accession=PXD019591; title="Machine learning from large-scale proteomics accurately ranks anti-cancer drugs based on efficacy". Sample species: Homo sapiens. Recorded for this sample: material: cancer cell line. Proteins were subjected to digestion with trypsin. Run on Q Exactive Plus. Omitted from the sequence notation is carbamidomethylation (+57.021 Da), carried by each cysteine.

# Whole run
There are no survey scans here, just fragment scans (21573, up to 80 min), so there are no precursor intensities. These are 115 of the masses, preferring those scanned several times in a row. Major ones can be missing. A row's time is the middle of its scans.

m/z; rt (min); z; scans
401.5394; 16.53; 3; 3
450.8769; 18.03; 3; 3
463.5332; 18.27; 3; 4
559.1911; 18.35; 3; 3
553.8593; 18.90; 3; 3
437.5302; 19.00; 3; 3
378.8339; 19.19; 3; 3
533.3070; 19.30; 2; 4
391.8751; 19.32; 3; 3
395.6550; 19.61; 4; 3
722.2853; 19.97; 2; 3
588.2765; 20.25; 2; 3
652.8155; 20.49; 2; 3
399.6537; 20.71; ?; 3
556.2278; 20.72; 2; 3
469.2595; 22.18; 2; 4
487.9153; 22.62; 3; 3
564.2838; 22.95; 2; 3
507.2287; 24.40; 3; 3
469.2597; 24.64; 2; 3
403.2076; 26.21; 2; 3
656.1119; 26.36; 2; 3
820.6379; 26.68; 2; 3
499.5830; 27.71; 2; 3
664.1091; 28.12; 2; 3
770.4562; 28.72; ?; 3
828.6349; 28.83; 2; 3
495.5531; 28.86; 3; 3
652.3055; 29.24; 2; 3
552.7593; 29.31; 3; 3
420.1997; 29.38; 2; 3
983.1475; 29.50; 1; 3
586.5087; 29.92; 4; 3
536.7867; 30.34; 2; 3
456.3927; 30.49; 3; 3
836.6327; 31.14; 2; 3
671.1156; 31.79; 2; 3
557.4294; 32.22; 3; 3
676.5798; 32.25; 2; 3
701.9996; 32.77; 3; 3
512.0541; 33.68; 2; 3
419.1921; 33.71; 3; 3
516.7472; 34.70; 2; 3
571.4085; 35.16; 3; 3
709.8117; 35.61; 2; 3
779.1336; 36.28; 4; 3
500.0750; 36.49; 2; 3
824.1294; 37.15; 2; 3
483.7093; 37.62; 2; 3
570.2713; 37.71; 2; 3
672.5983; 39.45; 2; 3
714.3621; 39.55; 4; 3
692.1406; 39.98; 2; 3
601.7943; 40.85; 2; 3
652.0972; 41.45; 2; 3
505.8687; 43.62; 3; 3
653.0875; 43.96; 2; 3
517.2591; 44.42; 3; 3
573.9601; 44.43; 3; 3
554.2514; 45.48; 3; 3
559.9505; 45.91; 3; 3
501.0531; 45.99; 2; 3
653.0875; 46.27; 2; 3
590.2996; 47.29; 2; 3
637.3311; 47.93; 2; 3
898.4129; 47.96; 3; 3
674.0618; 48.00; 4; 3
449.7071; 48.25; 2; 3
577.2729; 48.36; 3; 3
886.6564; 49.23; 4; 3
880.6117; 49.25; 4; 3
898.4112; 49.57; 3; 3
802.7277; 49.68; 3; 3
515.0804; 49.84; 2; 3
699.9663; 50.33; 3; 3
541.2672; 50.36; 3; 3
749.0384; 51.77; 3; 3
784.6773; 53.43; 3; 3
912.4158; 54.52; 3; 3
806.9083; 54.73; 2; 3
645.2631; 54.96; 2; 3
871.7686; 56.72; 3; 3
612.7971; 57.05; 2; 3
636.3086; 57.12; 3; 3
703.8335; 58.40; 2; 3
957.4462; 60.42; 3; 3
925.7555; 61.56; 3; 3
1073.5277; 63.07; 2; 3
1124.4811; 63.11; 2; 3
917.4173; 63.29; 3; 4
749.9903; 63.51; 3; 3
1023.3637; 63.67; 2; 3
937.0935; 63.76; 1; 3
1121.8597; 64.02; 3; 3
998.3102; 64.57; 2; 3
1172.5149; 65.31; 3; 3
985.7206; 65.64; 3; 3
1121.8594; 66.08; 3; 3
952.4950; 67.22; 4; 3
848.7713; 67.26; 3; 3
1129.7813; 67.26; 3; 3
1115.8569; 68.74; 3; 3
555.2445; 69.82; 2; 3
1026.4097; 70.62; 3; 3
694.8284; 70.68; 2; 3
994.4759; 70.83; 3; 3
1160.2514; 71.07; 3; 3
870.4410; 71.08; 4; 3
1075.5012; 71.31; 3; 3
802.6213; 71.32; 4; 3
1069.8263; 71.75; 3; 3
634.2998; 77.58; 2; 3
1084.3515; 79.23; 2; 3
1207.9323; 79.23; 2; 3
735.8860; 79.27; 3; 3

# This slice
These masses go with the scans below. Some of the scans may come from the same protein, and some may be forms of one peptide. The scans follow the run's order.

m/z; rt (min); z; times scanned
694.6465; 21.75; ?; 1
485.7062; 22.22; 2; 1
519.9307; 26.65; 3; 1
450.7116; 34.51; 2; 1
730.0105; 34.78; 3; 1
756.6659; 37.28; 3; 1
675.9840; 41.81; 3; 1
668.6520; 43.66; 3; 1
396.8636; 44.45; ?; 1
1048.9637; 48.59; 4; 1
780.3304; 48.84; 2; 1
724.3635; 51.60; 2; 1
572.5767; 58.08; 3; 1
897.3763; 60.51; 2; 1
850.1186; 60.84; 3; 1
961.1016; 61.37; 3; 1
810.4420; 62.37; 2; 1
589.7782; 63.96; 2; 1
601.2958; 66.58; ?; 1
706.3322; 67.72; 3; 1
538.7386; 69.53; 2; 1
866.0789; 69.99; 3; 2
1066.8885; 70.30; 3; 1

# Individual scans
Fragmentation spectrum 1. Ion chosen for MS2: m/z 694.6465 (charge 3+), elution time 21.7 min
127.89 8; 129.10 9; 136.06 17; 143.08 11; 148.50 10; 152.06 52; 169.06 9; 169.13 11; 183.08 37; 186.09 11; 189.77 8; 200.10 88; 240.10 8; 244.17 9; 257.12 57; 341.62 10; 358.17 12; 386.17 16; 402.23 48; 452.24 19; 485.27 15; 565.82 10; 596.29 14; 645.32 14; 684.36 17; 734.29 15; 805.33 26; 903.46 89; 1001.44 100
Best candidate: AAQQAASSSGQGQQAQT(ph)PTGK, probability 60%; something unlisted, probability 40%
Source protein: Casein kinase I isoform alpha (CSNK1A1, P48729), if the peptide is right
Annotated peaks: 129.10 = y1-H2O+; 143.08 = b2+; 402.23 = y4+; 485.27 = y5-H3PO4+; 684.36 = y7-H3PO4+

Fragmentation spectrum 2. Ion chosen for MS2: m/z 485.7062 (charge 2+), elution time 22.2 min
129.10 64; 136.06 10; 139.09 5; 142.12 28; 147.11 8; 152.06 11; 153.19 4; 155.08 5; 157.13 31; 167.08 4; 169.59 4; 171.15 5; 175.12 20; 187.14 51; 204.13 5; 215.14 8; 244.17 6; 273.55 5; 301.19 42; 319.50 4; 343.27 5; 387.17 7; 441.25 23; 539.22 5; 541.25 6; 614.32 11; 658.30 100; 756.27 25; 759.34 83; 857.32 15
Best candidate: ITGCAS(ph)PGK, probability 99%
Source protein: T-complex protein 1 subunit delta (CCT4, P50991)
Annotated peaks: 129.10 = y1-H2O+; 147.11 = y1+; 155.08 = int. PG; 187.14 = a2+; 204.13 = y2+; 215.14 = b2+; 244.17 = a3+; 301.19 = y3+; 441.25 = y5-H3PO4+; 539.22 = y5+; 658.30 = y7-H3PO4+; 756.27 = y7+; 759.34 = y8-H3PO4+; 857.32 = y8+

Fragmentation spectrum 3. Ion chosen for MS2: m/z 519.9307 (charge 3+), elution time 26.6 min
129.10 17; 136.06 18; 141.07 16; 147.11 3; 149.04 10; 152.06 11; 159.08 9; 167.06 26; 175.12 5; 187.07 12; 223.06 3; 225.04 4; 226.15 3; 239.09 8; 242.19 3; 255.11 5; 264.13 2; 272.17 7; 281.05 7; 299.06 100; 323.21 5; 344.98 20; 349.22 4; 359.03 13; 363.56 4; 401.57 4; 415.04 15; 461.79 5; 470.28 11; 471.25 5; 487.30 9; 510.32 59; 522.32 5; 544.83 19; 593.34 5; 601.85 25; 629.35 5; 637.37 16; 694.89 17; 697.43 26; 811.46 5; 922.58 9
Best candidate: ADANS(ph)PPKPLSKPR, probability 99%
Source protein: DNA (cytosine-5)-methyltransferase 1 (DNMT1, P26358)
Annotated peaks: 159.08 = a2+; 175.12 = y1+; 187.07 = b2+; 226.15 = int. PK; 272.17 = y2+; 323.21 = int. PPK; 349.22 = y6++; 487.30 = y4+; 510.32 = y9++; 544.83 = y10-H3PO4++; 601.85 = y11-H3PO4++; 637.37 = y12-H3PO4++; 694.89 = y13-H3PO4++; 697.43 = y6+; 922.58 = y8+

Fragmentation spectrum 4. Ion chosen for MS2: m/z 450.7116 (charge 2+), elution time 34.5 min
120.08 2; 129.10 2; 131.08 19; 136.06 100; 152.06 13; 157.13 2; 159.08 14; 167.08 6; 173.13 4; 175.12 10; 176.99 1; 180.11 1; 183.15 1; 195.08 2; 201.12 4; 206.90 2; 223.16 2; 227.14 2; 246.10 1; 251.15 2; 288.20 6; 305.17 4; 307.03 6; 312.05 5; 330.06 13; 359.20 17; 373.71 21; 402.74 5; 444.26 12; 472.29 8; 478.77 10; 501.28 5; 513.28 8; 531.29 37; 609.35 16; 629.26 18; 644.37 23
Best candidate: unassigned

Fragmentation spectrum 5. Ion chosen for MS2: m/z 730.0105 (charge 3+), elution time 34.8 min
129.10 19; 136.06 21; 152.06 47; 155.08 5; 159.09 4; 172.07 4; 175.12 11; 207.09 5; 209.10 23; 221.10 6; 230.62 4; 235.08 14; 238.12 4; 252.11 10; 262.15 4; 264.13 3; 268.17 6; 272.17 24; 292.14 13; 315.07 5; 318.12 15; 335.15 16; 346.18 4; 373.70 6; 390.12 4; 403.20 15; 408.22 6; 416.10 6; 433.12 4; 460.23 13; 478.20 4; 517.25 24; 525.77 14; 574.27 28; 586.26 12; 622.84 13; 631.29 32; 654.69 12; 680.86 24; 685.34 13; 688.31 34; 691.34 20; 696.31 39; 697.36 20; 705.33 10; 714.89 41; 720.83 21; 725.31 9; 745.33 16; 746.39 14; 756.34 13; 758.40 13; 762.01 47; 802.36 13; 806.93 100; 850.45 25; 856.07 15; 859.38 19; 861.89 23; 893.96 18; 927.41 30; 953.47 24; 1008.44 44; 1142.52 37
Best candidate: S(ph)FSSSPSPSPTPSPHRPSIR, probability 85%; something unlisted, probability 15%
Source protein: Zinc finger CCCH domain-containing protein 18 (ZC3H18, Q86VM9)
Annotated peaks: 175.12 = y1+; 315.07 = b2+; 478.20 = b5-H3PO4+; 622.84 = y11++; 697.36 = precursor-H3PO4+++; 714.89 = y13++; 758.40 = y14++; 806.93 = y15++; 850.45 = y16++; 893.96 = y17++

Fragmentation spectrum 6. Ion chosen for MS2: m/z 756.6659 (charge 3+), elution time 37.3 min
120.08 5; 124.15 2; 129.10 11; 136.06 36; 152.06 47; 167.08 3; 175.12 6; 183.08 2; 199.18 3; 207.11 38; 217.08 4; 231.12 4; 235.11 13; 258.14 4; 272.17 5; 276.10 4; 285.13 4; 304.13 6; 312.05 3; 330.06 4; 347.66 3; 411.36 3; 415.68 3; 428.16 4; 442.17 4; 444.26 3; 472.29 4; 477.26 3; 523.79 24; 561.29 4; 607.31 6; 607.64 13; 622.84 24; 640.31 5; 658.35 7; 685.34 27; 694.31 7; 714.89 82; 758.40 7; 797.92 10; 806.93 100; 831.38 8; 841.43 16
Relative to scan 5, the neutral mass is about 79.97 Da heavier. Shared peaks include that scan's y1+, y11++, y13++, y14++ and y15++.
Best candidate: SFS(ph)SS(ph)PSPSPTPSPHRPSIR, probability 65%; SFSS(ph)S(ph)PSPSPTPSPHRPSIR, probability 20%
Localization is not certain.
Source protein: Zinc finger CCCH domain-containing protein 18 (ZC3H18, Q86VM9)
Annotated peaks, assuming the first: 120.08 = imm. F; 175.12 = y1+; 207.11 = a2+; 235.11 = b2+; 304.13 = b3-H3PO4+; 472.29 = y4+; 523.79 = y9++; 622.84 = y11++; 714.89 = y13++; 758.40 = y14++; 797.92 = y15-H2O++; 806.93 = y15++; 841.43 = y16-H3PO4++

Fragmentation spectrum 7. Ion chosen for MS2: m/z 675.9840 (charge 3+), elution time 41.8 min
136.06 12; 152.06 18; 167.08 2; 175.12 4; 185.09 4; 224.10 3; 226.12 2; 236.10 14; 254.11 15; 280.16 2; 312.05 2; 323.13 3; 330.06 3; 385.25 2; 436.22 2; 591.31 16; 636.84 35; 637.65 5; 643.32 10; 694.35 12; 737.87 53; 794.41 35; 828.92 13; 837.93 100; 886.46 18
Best candidate: SS(ph)PSLSDSYSHLSGRPIR, probability 65%; S(ph)SPSLSDSYSHLSGRPIR, probability 20%
Localization is not certain.
Source protein: GRB10-interacting GYF protein 1 (GIGYF1, O75420)
Annotated peaks, assuming the first: 167.08 = int. PS-H2O; 175.12 = y1+; 185.09 = int. PS; 254.11 = b3-H3PO4+; 385.25 = y3+; 591.31 = y16+++; 636.84 = y11++; 643.32 = precursor-H3PO4+++; 694.35 = y12++; 737.87 = y13++; 794.41 = y14++; 828.92 = y15-H2O++; 837.93 = y15++; 886.46 = y16++

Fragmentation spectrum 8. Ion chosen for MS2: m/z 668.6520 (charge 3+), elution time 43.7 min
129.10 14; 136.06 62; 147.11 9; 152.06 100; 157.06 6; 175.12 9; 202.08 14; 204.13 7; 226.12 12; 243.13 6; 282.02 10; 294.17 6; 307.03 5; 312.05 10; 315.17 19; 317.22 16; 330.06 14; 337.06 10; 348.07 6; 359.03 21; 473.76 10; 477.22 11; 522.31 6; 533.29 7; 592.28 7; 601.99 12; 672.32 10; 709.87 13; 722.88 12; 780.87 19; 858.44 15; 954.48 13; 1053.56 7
Best candidate: NSLEPQT(ph)TVVHNATDGIK, probability 60%; NSLEPQTT(ph)VVHNATDGIK, probability 30%
Localization is not certain.
Source protein: a variant or close relative of Isoform 3 of Calcium/calmodulin-dependent protein kinase type II subunit gamma (CAMK2G, Q13555-3)
Annotated peaks, assuming the first: 129.10 = y1-H2O+; 147.11 = y1+; 202.08 = b2+; 315.17 = b3+; 317.22 = y3+; 533.29 = y5+; 780.87 = y14++; 954.48 = y9+; 1053.56 = y10+

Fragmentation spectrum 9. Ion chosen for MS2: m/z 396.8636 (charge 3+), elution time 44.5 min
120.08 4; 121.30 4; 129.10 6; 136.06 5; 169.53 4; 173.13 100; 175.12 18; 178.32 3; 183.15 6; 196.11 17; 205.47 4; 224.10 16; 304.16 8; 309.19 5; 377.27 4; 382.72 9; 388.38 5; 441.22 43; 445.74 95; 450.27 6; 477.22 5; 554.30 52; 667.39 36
Best candidate: SLGS(ph)PLLHER, probability 98%
Source protein: TRAF family member-associated NF-kappa-B activator (TANK, Q92844)
Annotated peaks: 173.13 = a2+; 175.12 = y1+; 304.16 = y2+; 382.72 = y6++; 441.22 = y3+; 445.74 = y8-H3PO4++; 554.30 = y4+; 667.39 = y5+

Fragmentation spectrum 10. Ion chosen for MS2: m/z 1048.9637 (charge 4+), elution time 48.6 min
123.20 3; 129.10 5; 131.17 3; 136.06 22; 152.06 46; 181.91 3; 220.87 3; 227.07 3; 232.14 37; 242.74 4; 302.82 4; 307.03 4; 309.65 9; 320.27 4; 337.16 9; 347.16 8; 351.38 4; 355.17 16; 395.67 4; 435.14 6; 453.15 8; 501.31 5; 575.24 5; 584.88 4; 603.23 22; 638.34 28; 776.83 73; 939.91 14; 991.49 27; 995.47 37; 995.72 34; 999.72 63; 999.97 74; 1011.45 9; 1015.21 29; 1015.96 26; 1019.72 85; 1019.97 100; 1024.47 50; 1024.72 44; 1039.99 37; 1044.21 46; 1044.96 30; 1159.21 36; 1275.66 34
Best candidate: ERS(ph)PAPPPPAVFPAARPEPGDGLSS(ph)PAGGSYETGDRDDGR, probability 50%; ERS(ph)PAPPPPAVFPAARPEPGDGLS(ph)SPAGGSYETGDRDDGR, probability 5%; something unlisted, probability 45%
Localization is not certain.
Source protein: Myocyte-specific enhancer factor 2D (MEF2D, Q14814), if the peptide is right
Annotated peaks, assuming the first: 232.14 = y2+; 309.65 = y5++; 347.16 = y3+; 355.17 = b3-H3PO4+; 395.67 = y7++; 435.14 = b3-H2O+; 453.15 = b3+; 603.23 = b5-H2O+; 776.83 = y15++; 939.91 = y19-H3PO4++; 1024.47 = precursor-H3PO4++++; 1024.72 = precursor-H3PO4++++ isotope

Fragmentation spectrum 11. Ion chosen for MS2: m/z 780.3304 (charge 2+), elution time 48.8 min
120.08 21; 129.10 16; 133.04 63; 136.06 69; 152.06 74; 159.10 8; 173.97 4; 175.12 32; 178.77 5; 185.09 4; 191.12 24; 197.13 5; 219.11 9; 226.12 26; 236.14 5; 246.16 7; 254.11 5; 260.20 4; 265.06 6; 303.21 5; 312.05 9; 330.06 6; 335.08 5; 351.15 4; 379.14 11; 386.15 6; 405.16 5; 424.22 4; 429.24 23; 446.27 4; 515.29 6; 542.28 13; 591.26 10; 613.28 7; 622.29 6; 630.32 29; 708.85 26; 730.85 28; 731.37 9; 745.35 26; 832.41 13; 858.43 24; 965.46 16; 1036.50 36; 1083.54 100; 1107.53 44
Best candidate: AFCPQLDDS(ph)TVAR, probability 95%
Source protein: Reticulophagy regulator 3 (RETREG3, Q86VR2)
Annotated peaks: 120.08 = imm. F; 133.04 = imm. C(cam); 175.12 = y1+; 191.12 = a2+; 219.11 = b2+; 226.12 = int. PQ; 246.16 = y2+; 351.15 = a3+; 379.14 = b3+; 386.15 = int. CPQ; 405.16 = int. FCP; 429.24 = y4-NH3+; 446.27 = y4+; 515.29 = y5-H3PO4+; 542.28 = y10-H3PO4++; 591.26 = y10++; 613.28 = y5+; 622.29 = y11-H3PO4++; 630.32 = y6-H3PO4+; 745.35 = y7-H3PO4+; 858.43 = y8-H3PO4+; 1083.54 = y10-H3PO4+

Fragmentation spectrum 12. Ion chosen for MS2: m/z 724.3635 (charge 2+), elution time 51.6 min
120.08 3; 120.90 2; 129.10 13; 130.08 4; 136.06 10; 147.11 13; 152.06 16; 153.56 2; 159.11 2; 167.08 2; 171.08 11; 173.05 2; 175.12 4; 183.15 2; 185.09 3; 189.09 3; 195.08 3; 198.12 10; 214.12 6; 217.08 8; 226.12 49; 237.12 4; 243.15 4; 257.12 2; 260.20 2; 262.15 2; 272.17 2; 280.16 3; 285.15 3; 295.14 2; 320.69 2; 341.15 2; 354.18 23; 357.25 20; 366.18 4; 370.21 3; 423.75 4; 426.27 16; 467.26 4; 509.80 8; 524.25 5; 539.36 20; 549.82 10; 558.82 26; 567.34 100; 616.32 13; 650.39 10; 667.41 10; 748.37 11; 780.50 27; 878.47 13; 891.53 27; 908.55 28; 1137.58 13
Best candidate: TDPQQLQLS(ph)PLK, probability 99%
Source protein: Ribonucleoside-diphosphate reductase subunit M2 (RRM2, P31350)
Annotated peaks: 129.10 = y1-H2O+; 130.08 = y1-NH3+; 147.11 = y1+; 189.09 = a2+; 198.12 = int. PQ-CO; 217.08 = b2+; 226.12 = int. PQ; 257.12 = int. QQ; 260.20 = y2+; 354.18 = int. PQQ; 357.25 = y3+; 426.27 = y4-H3PO4+; 467.26 = int. PQQL; 524.25 = y4+; 539.36 = y5-H3PO4+; 567.34 = y10-H3PO4++; 616.32 = y10++; 667.41 = y6-H3PO4+; 748.37 = y6-NH3+; 780.50 = y7-H3PO4+; 878.47 = y7+; 908.55 = y8-H3PO4+

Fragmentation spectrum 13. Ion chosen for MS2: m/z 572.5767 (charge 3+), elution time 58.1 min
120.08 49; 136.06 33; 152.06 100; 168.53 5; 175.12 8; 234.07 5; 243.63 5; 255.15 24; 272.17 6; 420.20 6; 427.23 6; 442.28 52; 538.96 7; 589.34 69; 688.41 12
Best candidate: S(ph)QSEEEEEVFGIPR, probability 60%; SQS(ph)EEEEEVFGIPR, probability 30%
Localization is not certain.
Source protein: EF-hand calcium-binding domain-containing protein 4B (CRACR2A, Q9BSW2)
Annotated peaks, assuming the first: 120.08 = imm. F; 175.12 = y1+; 255.15 = y2-NH3+; 272.17 = y2+; 442.28 = y4+; 589.34 = y5+; 688.41 = y6+

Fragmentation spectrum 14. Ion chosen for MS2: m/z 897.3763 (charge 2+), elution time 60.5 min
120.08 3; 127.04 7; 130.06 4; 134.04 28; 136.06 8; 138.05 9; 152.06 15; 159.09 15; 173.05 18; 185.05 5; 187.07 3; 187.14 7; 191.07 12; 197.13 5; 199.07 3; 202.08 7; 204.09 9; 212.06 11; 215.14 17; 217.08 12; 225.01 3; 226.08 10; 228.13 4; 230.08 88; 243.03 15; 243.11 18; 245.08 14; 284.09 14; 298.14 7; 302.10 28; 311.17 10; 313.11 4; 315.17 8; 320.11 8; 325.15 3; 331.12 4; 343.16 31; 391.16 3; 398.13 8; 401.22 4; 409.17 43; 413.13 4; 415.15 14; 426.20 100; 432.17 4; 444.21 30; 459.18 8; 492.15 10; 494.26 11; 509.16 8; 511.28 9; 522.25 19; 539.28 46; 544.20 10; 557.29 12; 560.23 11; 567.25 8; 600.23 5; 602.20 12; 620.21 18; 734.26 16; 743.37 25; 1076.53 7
Best candidate: none found

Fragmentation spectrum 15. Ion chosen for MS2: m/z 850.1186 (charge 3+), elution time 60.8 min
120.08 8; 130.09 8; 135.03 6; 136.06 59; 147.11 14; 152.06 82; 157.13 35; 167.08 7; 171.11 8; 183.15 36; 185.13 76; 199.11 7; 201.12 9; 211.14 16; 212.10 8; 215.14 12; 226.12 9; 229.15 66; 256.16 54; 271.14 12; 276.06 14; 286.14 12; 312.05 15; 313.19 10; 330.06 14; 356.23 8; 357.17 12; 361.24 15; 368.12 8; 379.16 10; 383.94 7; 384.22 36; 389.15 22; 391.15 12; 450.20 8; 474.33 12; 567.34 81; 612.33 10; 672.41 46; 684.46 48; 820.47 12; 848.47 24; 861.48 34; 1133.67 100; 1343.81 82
Best candidate: IAAAGLDVTS(ph)PEPLPTNHPLLTLK, probability 75%; IAAAGLDVT(ph)SPEPLPTNHPLLTLK, probability 15%
Localization is not certain.
Source protein: Glyoxylate reductase/hydroxypyruvate reductase (GRHPR, Q9UBQ7)
Annotated peaks, assuming the first: 130.09 = y1-NH3+; 147.11 = y1+; 157.13 = a2+; 171.11 = int. GL; 183.15 = int. PL-CO; 185.13 = b2+; 199.11 = int. PT; 201.12 = int. VT; 211.14 = int. PL; 215.14 = int. LT; 229.15 = y4-NH3++; 256.16 = b3+; 271.14 = int. AAAG; 286.14 = int. GLD; 313.19 = int. AAGL; 356.23 = a5+; 357.17 = int. AGLD; 361.24 = y3+; 368.12 = int. VTS(ph); 384.22 = b5+; 474.33 = y4+; 567.34 = y10++; 612.33 = b7+; 672.41 = y12++; 684.46 = y6+; 1133.67 = y10+; 1343.81 = y12+

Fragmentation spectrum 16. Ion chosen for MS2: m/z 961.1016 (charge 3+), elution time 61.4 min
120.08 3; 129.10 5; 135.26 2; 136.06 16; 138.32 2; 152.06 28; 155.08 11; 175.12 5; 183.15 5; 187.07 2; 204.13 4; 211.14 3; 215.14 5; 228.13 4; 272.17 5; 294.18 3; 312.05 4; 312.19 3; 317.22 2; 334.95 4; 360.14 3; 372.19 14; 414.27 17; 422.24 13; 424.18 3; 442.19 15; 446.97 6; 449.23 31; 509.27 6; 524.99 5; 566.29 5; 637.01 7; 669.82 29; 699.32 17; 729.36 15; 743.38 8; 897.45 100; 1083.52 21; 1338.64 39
Best candidate: SS(ph)LGLSGYPLTEEEPGTGEPGPGGPYPR, probability 15%; SSLGLS(ph)GYPLTEEEPGTGEPGPGGPYPR, probability 15%; S(ph)SLGLSGYPLTEEEPGTGEPGPGGPYPR, probability 15%; SSLGLSGY(ph)PLTEEEPGTGEPGPGGPYPR, probability 10%; something unlisted, probability 45%
Localization is not certain.
Source protein: EF-hand calcium-binding domain-containing protein 4B (CRACR2A, Q9BSW2), if the peptide is right
Annotated peaks, assuming the first: 155.08 = int. PG; 175.12 = y1+; 183.15 = int. PL-CO; 187.07 = int. GE; 211.14 = int. PL; 215.14 = int. LT; 272.17 = y2+; 294.18 = int. PLT-H2O; 312.19 = int. PLT; 372.19 = y7++; 442.19 = int. PGTGE; 449.23 = y9++; 669.82 = y14++; 699.32 = int. PLTEEE; 743.38 = y7+; 897.45 = y9+; 1083.52 = y11+; 1338.64 = y14+

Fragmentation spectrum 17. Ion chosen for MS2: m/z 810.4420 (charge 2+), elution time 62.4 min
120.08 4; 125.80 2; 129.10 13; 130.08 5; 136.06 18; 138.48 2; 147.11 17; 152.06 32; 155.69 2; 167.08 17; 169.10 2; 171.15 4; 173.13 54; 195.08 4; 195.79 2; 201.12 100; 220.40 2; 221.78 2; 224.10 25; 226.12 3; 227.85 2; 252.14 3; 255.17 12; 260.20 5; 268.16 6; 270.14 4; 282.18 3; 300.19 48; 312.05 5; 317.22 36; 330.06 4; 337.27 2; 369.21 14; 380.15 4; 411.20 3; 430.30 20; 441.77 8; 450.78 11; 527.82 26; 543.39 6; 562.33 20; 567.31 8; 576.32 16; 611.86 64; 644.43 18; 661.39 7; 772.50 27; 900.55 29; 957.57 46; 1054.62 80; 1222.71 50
Best candidate: SLVVS(ph)PGQQTLLGLK, probability 99%
Source protein: Transmembrane protein 209 (TMEM209, Q96SK2)
Annotated peaks: 129.10 = y1-H2O+; 130.08 = y1-NH3+; 147.11 = y1+; 173.13 = a2+; 201.12 = b2+; 260.20 = y2+; 282.18 = b3-H2O+; 300.19 = b3+; 317.22 = y3+; 411.20 = int. PGQQ; 430.30 = y4+; 441.77 = y8-H2O++; 450.78 = y8++; 527.82 = y10++; 543.39 = y5+; 562.33 = y11-H3PO4++; 611.86 = y12-H3PO4++; 644.43 = y6+; 661.39 = y13-H3PO4++; 772.50 = y7+; 900.55 = y8+; 957.57 = y9+; 1054.62 = y10+; 1222.71 = y12-H3PO4+

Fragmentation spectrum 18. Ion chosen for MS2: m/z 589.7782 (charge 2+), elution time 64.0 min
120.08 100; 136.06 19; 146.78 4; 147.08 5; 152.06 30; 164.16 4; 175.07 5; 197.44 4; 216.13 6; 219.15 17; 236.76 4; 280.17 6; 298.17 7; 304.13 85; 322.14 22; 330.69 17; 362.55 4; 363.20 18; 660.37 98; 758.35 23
Best candidate: SSFVPSLFS(ph)K, probability 95%
Source protein: Caspase-7 (CASP7, P55210)
Annotated peaks: 120.08 = imm. F; 147.08 = a2+; 175.07 = b2+; 216.13 = y2-H3PO4+; 280.17 = int. PSL-H2O; 298.17 = int. PSL; 304.13 = b3-H2O+; 322.14 = b3+; 330.69 = y6-H3PO4++; 363.20 = y3-H3PO4+; 660.37 = y6-H3PO4+; 758.35 = y6+

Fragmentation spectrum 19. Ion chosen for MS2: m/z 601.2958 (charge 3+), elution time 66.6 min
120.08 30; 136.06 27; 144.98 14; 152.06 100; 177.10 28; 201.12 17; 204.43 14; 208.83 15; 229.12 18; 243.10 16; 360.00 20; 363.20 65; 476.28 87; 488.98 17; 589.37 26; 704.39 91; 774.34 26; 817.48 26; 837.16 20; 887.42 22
Best candidate: GFGS(ph)DKEAILDIITSR, probability 90%
Source protein: Annexin A6 (ANXA6, P08133)
Annotated peaks: 120.08 = imm. F; 177.10 = a2+; 201.12 = int. LD-CO; 229.12 = int. LD; 363.20 = y3+; 476.28 = y4+; 589.37 = y5+; 704.39 = y6+; 774.34 = b8-H3PO4+; 817.48 = y7+; 887.42 = b9-H3PO4+

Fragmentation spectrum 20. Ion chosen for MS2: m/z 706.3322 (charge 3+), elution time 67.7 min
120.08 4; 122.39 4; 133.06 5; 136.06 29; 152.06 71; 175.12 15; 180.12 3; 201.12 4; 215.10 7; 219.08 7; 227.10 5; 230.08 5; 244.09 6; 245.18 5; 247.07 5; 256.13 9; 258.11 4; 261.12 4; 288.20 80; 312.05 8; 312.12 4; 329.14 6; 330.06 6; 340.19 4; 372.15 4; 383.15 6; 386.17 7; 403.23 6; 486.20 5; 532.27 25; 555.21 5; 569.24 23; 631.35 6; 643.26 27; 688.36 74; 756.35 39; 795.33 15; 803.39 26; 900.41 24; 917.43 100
Best candidate: DQQEAALVDMVNDGVEDLR, probability 99%
Source protein: Glutathione S-transferase P (GSTP1, P09211)
Annotated peaks: 175.12 = y1+; 215.10 = int. VD; 219.08 = int. DM-CO; 230.08 = int. ND; 244.09 = b2+; 247.07 = int. DM; 258.11 = int. QE; 288.20 = y2+; 329.14 = int. QEA; 372.15 = b3+; 386.17 = int. QQE; 403.23 = y3+; 532.27 = y4+; 555.21 = b5-NH3+; 643.26 = b6+; 688.36 = y6+; 756.35 = b7+; 803.39 = y7+; 900.41 = y8-NH3+; 917.43 = y8+

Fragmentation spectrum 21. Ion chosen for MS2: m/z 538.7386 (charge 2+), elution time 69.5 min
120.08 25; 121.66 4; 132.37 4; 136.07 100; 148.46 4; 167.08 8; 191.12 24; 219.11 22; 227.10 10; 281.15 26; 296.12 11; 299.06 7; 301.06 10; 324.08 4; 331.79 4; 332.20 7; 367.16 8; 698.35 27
Best candidate: AFLAS(ph)PEYV, probability 55%; something unlisted, probability 45%
Source protein: Glutathione S-transferase P (GSTP1, P09211), if the peptide is right
Annotated peaks: 120.08 = imm. F; 136.07 = imm. Y; 191.12 = a2+; 219.11 = b2+; 227.10 = int. PE; 281.15 = y2+; 332.20 = b3+; 698.35 = b7-H3PO4+

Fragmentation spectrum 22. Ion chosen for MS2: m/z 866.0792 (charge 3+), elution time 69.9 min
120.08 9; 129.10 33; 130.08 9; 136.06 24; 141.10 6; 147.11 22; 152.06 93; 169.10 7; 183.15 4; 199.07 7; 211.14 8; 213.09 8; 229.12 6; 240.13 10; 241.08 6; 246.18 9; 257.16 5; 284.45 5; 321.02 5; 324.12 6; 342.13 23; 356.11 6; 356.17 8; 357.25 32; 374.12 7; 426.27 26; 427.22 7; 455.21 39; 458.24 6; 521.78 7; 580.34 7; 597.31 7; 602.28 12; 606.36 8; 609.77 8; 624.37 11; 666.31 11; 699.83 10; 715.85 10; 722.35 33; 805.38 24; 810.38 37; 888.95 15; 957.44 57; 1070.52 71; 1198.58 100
Best candidate: (pyro)-QTELFAHFIQPAAQKT(ph)PTS(ph)PLK, probability 98%
Source protein: SWI/SNF-related matrix-associated actin-dependent regulator of chromatin subfamily A member 5 (SMARCA5, O60264)
Annotated peaks: 120.08 = imm. F; 129.10 = y1-H2O+; 130.08 = y1-NH3+; 141.10 = int. PA-CO; 147.11 = y1+; 169.10 = int. PA; 183.15 = int. PL-CO; 211.14 = int. PL; 213.09 = b2+; 240.13 = int. PAA; 257.16 = int. QK; 324.12 = b3-H2O+; 342.13 = b3+; 356.17 = int. FAH; 357.25 = y3+; 426.27 = y4-H3PO4+; 427.22 = a4+; 455.21 = b4+; 602.28 = b5+; 624.37 = y6-H3PO4+; 699.83 = y12++; 722.35 = y6+; 805.38 = y7-H3PO4+; 810.38 = b7+; 888.95 = b16-H3PO4++; 957.44 = b8+; 1070.52 = b9+; 1198.58 = b10+

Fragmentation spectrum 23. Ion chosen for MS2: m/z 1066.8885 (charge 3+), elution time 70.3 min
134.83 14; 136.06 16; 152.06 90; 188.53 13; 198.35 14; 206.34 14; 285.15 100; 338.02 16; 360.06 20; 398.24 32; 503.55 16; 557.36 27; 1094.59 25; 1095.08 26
Best candidate: VGQLIDLSSPLIQLS(ph)PEADKENVDSPLLK, probability 45%; VGQLIDLSS(ph)PLIQLSPEADKENVDSPLLK, probability 5%; VGQLIDLSSPLIQLSPEADKENVDS(ph)PLLK, probability 5%; something unlisted, probability 45%
Localization is not certain.
Source protein: G2 and S phase-expressed protein 1 (GTSE1, Q9NYZ3), if the peptide is right
Annotated peaks, assuming the first: 285.15 = b3+; 398.24 = b4+; 557.36 = y5+; 1094.59 = y20-H3PO4++; 1095.08 = y19++

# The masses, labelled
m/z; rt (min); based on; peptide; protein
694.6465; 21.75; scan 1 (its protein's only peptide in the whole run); AAQQAASSSGQGQQAQT(ph)PTGK (uncertain); CSNK1A1, if the peptide is right (rests on one peptide)
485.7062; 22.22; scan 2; ITGCAS(ph)PGK; CCT4
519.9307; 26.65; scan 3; ADANS(ph)PPKPLSKPR; DNMT1
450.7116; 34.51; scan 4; not assigned; -
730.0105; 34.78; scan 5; S(ph)FSSSPSPSPTPSPHRPSIR; ZC3H18
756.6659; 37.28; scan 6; SFS(ph)SS(ph)PSPSPTPSPHRPSIR (site uncertain); ZC3H18
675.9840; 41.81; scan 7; SS(ph)PSLSDSYSHLSGRPIR (site uncertain); GIGYF1
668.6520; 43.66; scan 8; NSLEPQT(ph)TVVHNATDGIK (site uncertain); a variant or close relative of CAMK2G
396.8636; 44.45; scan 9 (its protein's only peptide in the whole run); SLGS(ph)PLLHER; TANK (rests on one peptide)
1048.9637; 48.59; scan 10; ERS(ph)PAPPPPAVFPAARPEPGDGLSS(ph)PAGGSYETGDRDDGR (uncertain); MEF2D, if the peptide is right
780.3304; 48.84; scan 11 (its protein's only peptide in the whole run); AFCPQLDDS(ph)TVAR; RETREG3 (rests on one peptide)
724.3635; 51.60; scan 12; TDPQQLQLS(ph)PLK; RRM2
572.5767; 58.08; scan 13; S(ph)QSEEEEEVFGIPR (site uncertain); CRACR2A
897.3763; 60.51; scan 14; not assigned; -
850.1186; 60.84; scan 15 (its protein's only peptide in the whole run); IAAAGLDVTS(ph)PEPLPTNHPLLTLK (site uncertain); GRHPR (rests on one peptide)
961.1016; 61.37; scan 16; SS(ph)LGLSGYPLTEEEPGTGEPGPGGPYPR (only a guess); CRACR2A, if the peptide is right
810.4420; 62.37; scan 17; SLVVS(ph)PGQQTLLGLK; TMEM209
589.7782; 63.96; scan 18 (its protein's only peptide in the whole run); SSFVPSLFS(ph)K; CASP7 (rests on one peptide)
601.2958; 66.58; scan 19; GFGS(ph)DKEAILDIITSR; ANXA6
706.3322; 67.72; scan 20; DQQEAALVDMVNDGVEDLR; GSTP1
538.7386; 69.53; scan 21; AFLAS(ph)PEYV (uncertain); GSTP1, if the peptide is right
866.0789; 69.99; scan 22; (pyro)-QTELFAHFIQPAAQKT(ph)PTS(ph)PLK; SMARCA5
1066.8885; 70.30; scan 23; VGQLIDLSSPLIQLS(ph)PEADKENVDSPLLK (only a guess); GTSE1, if the peptide is right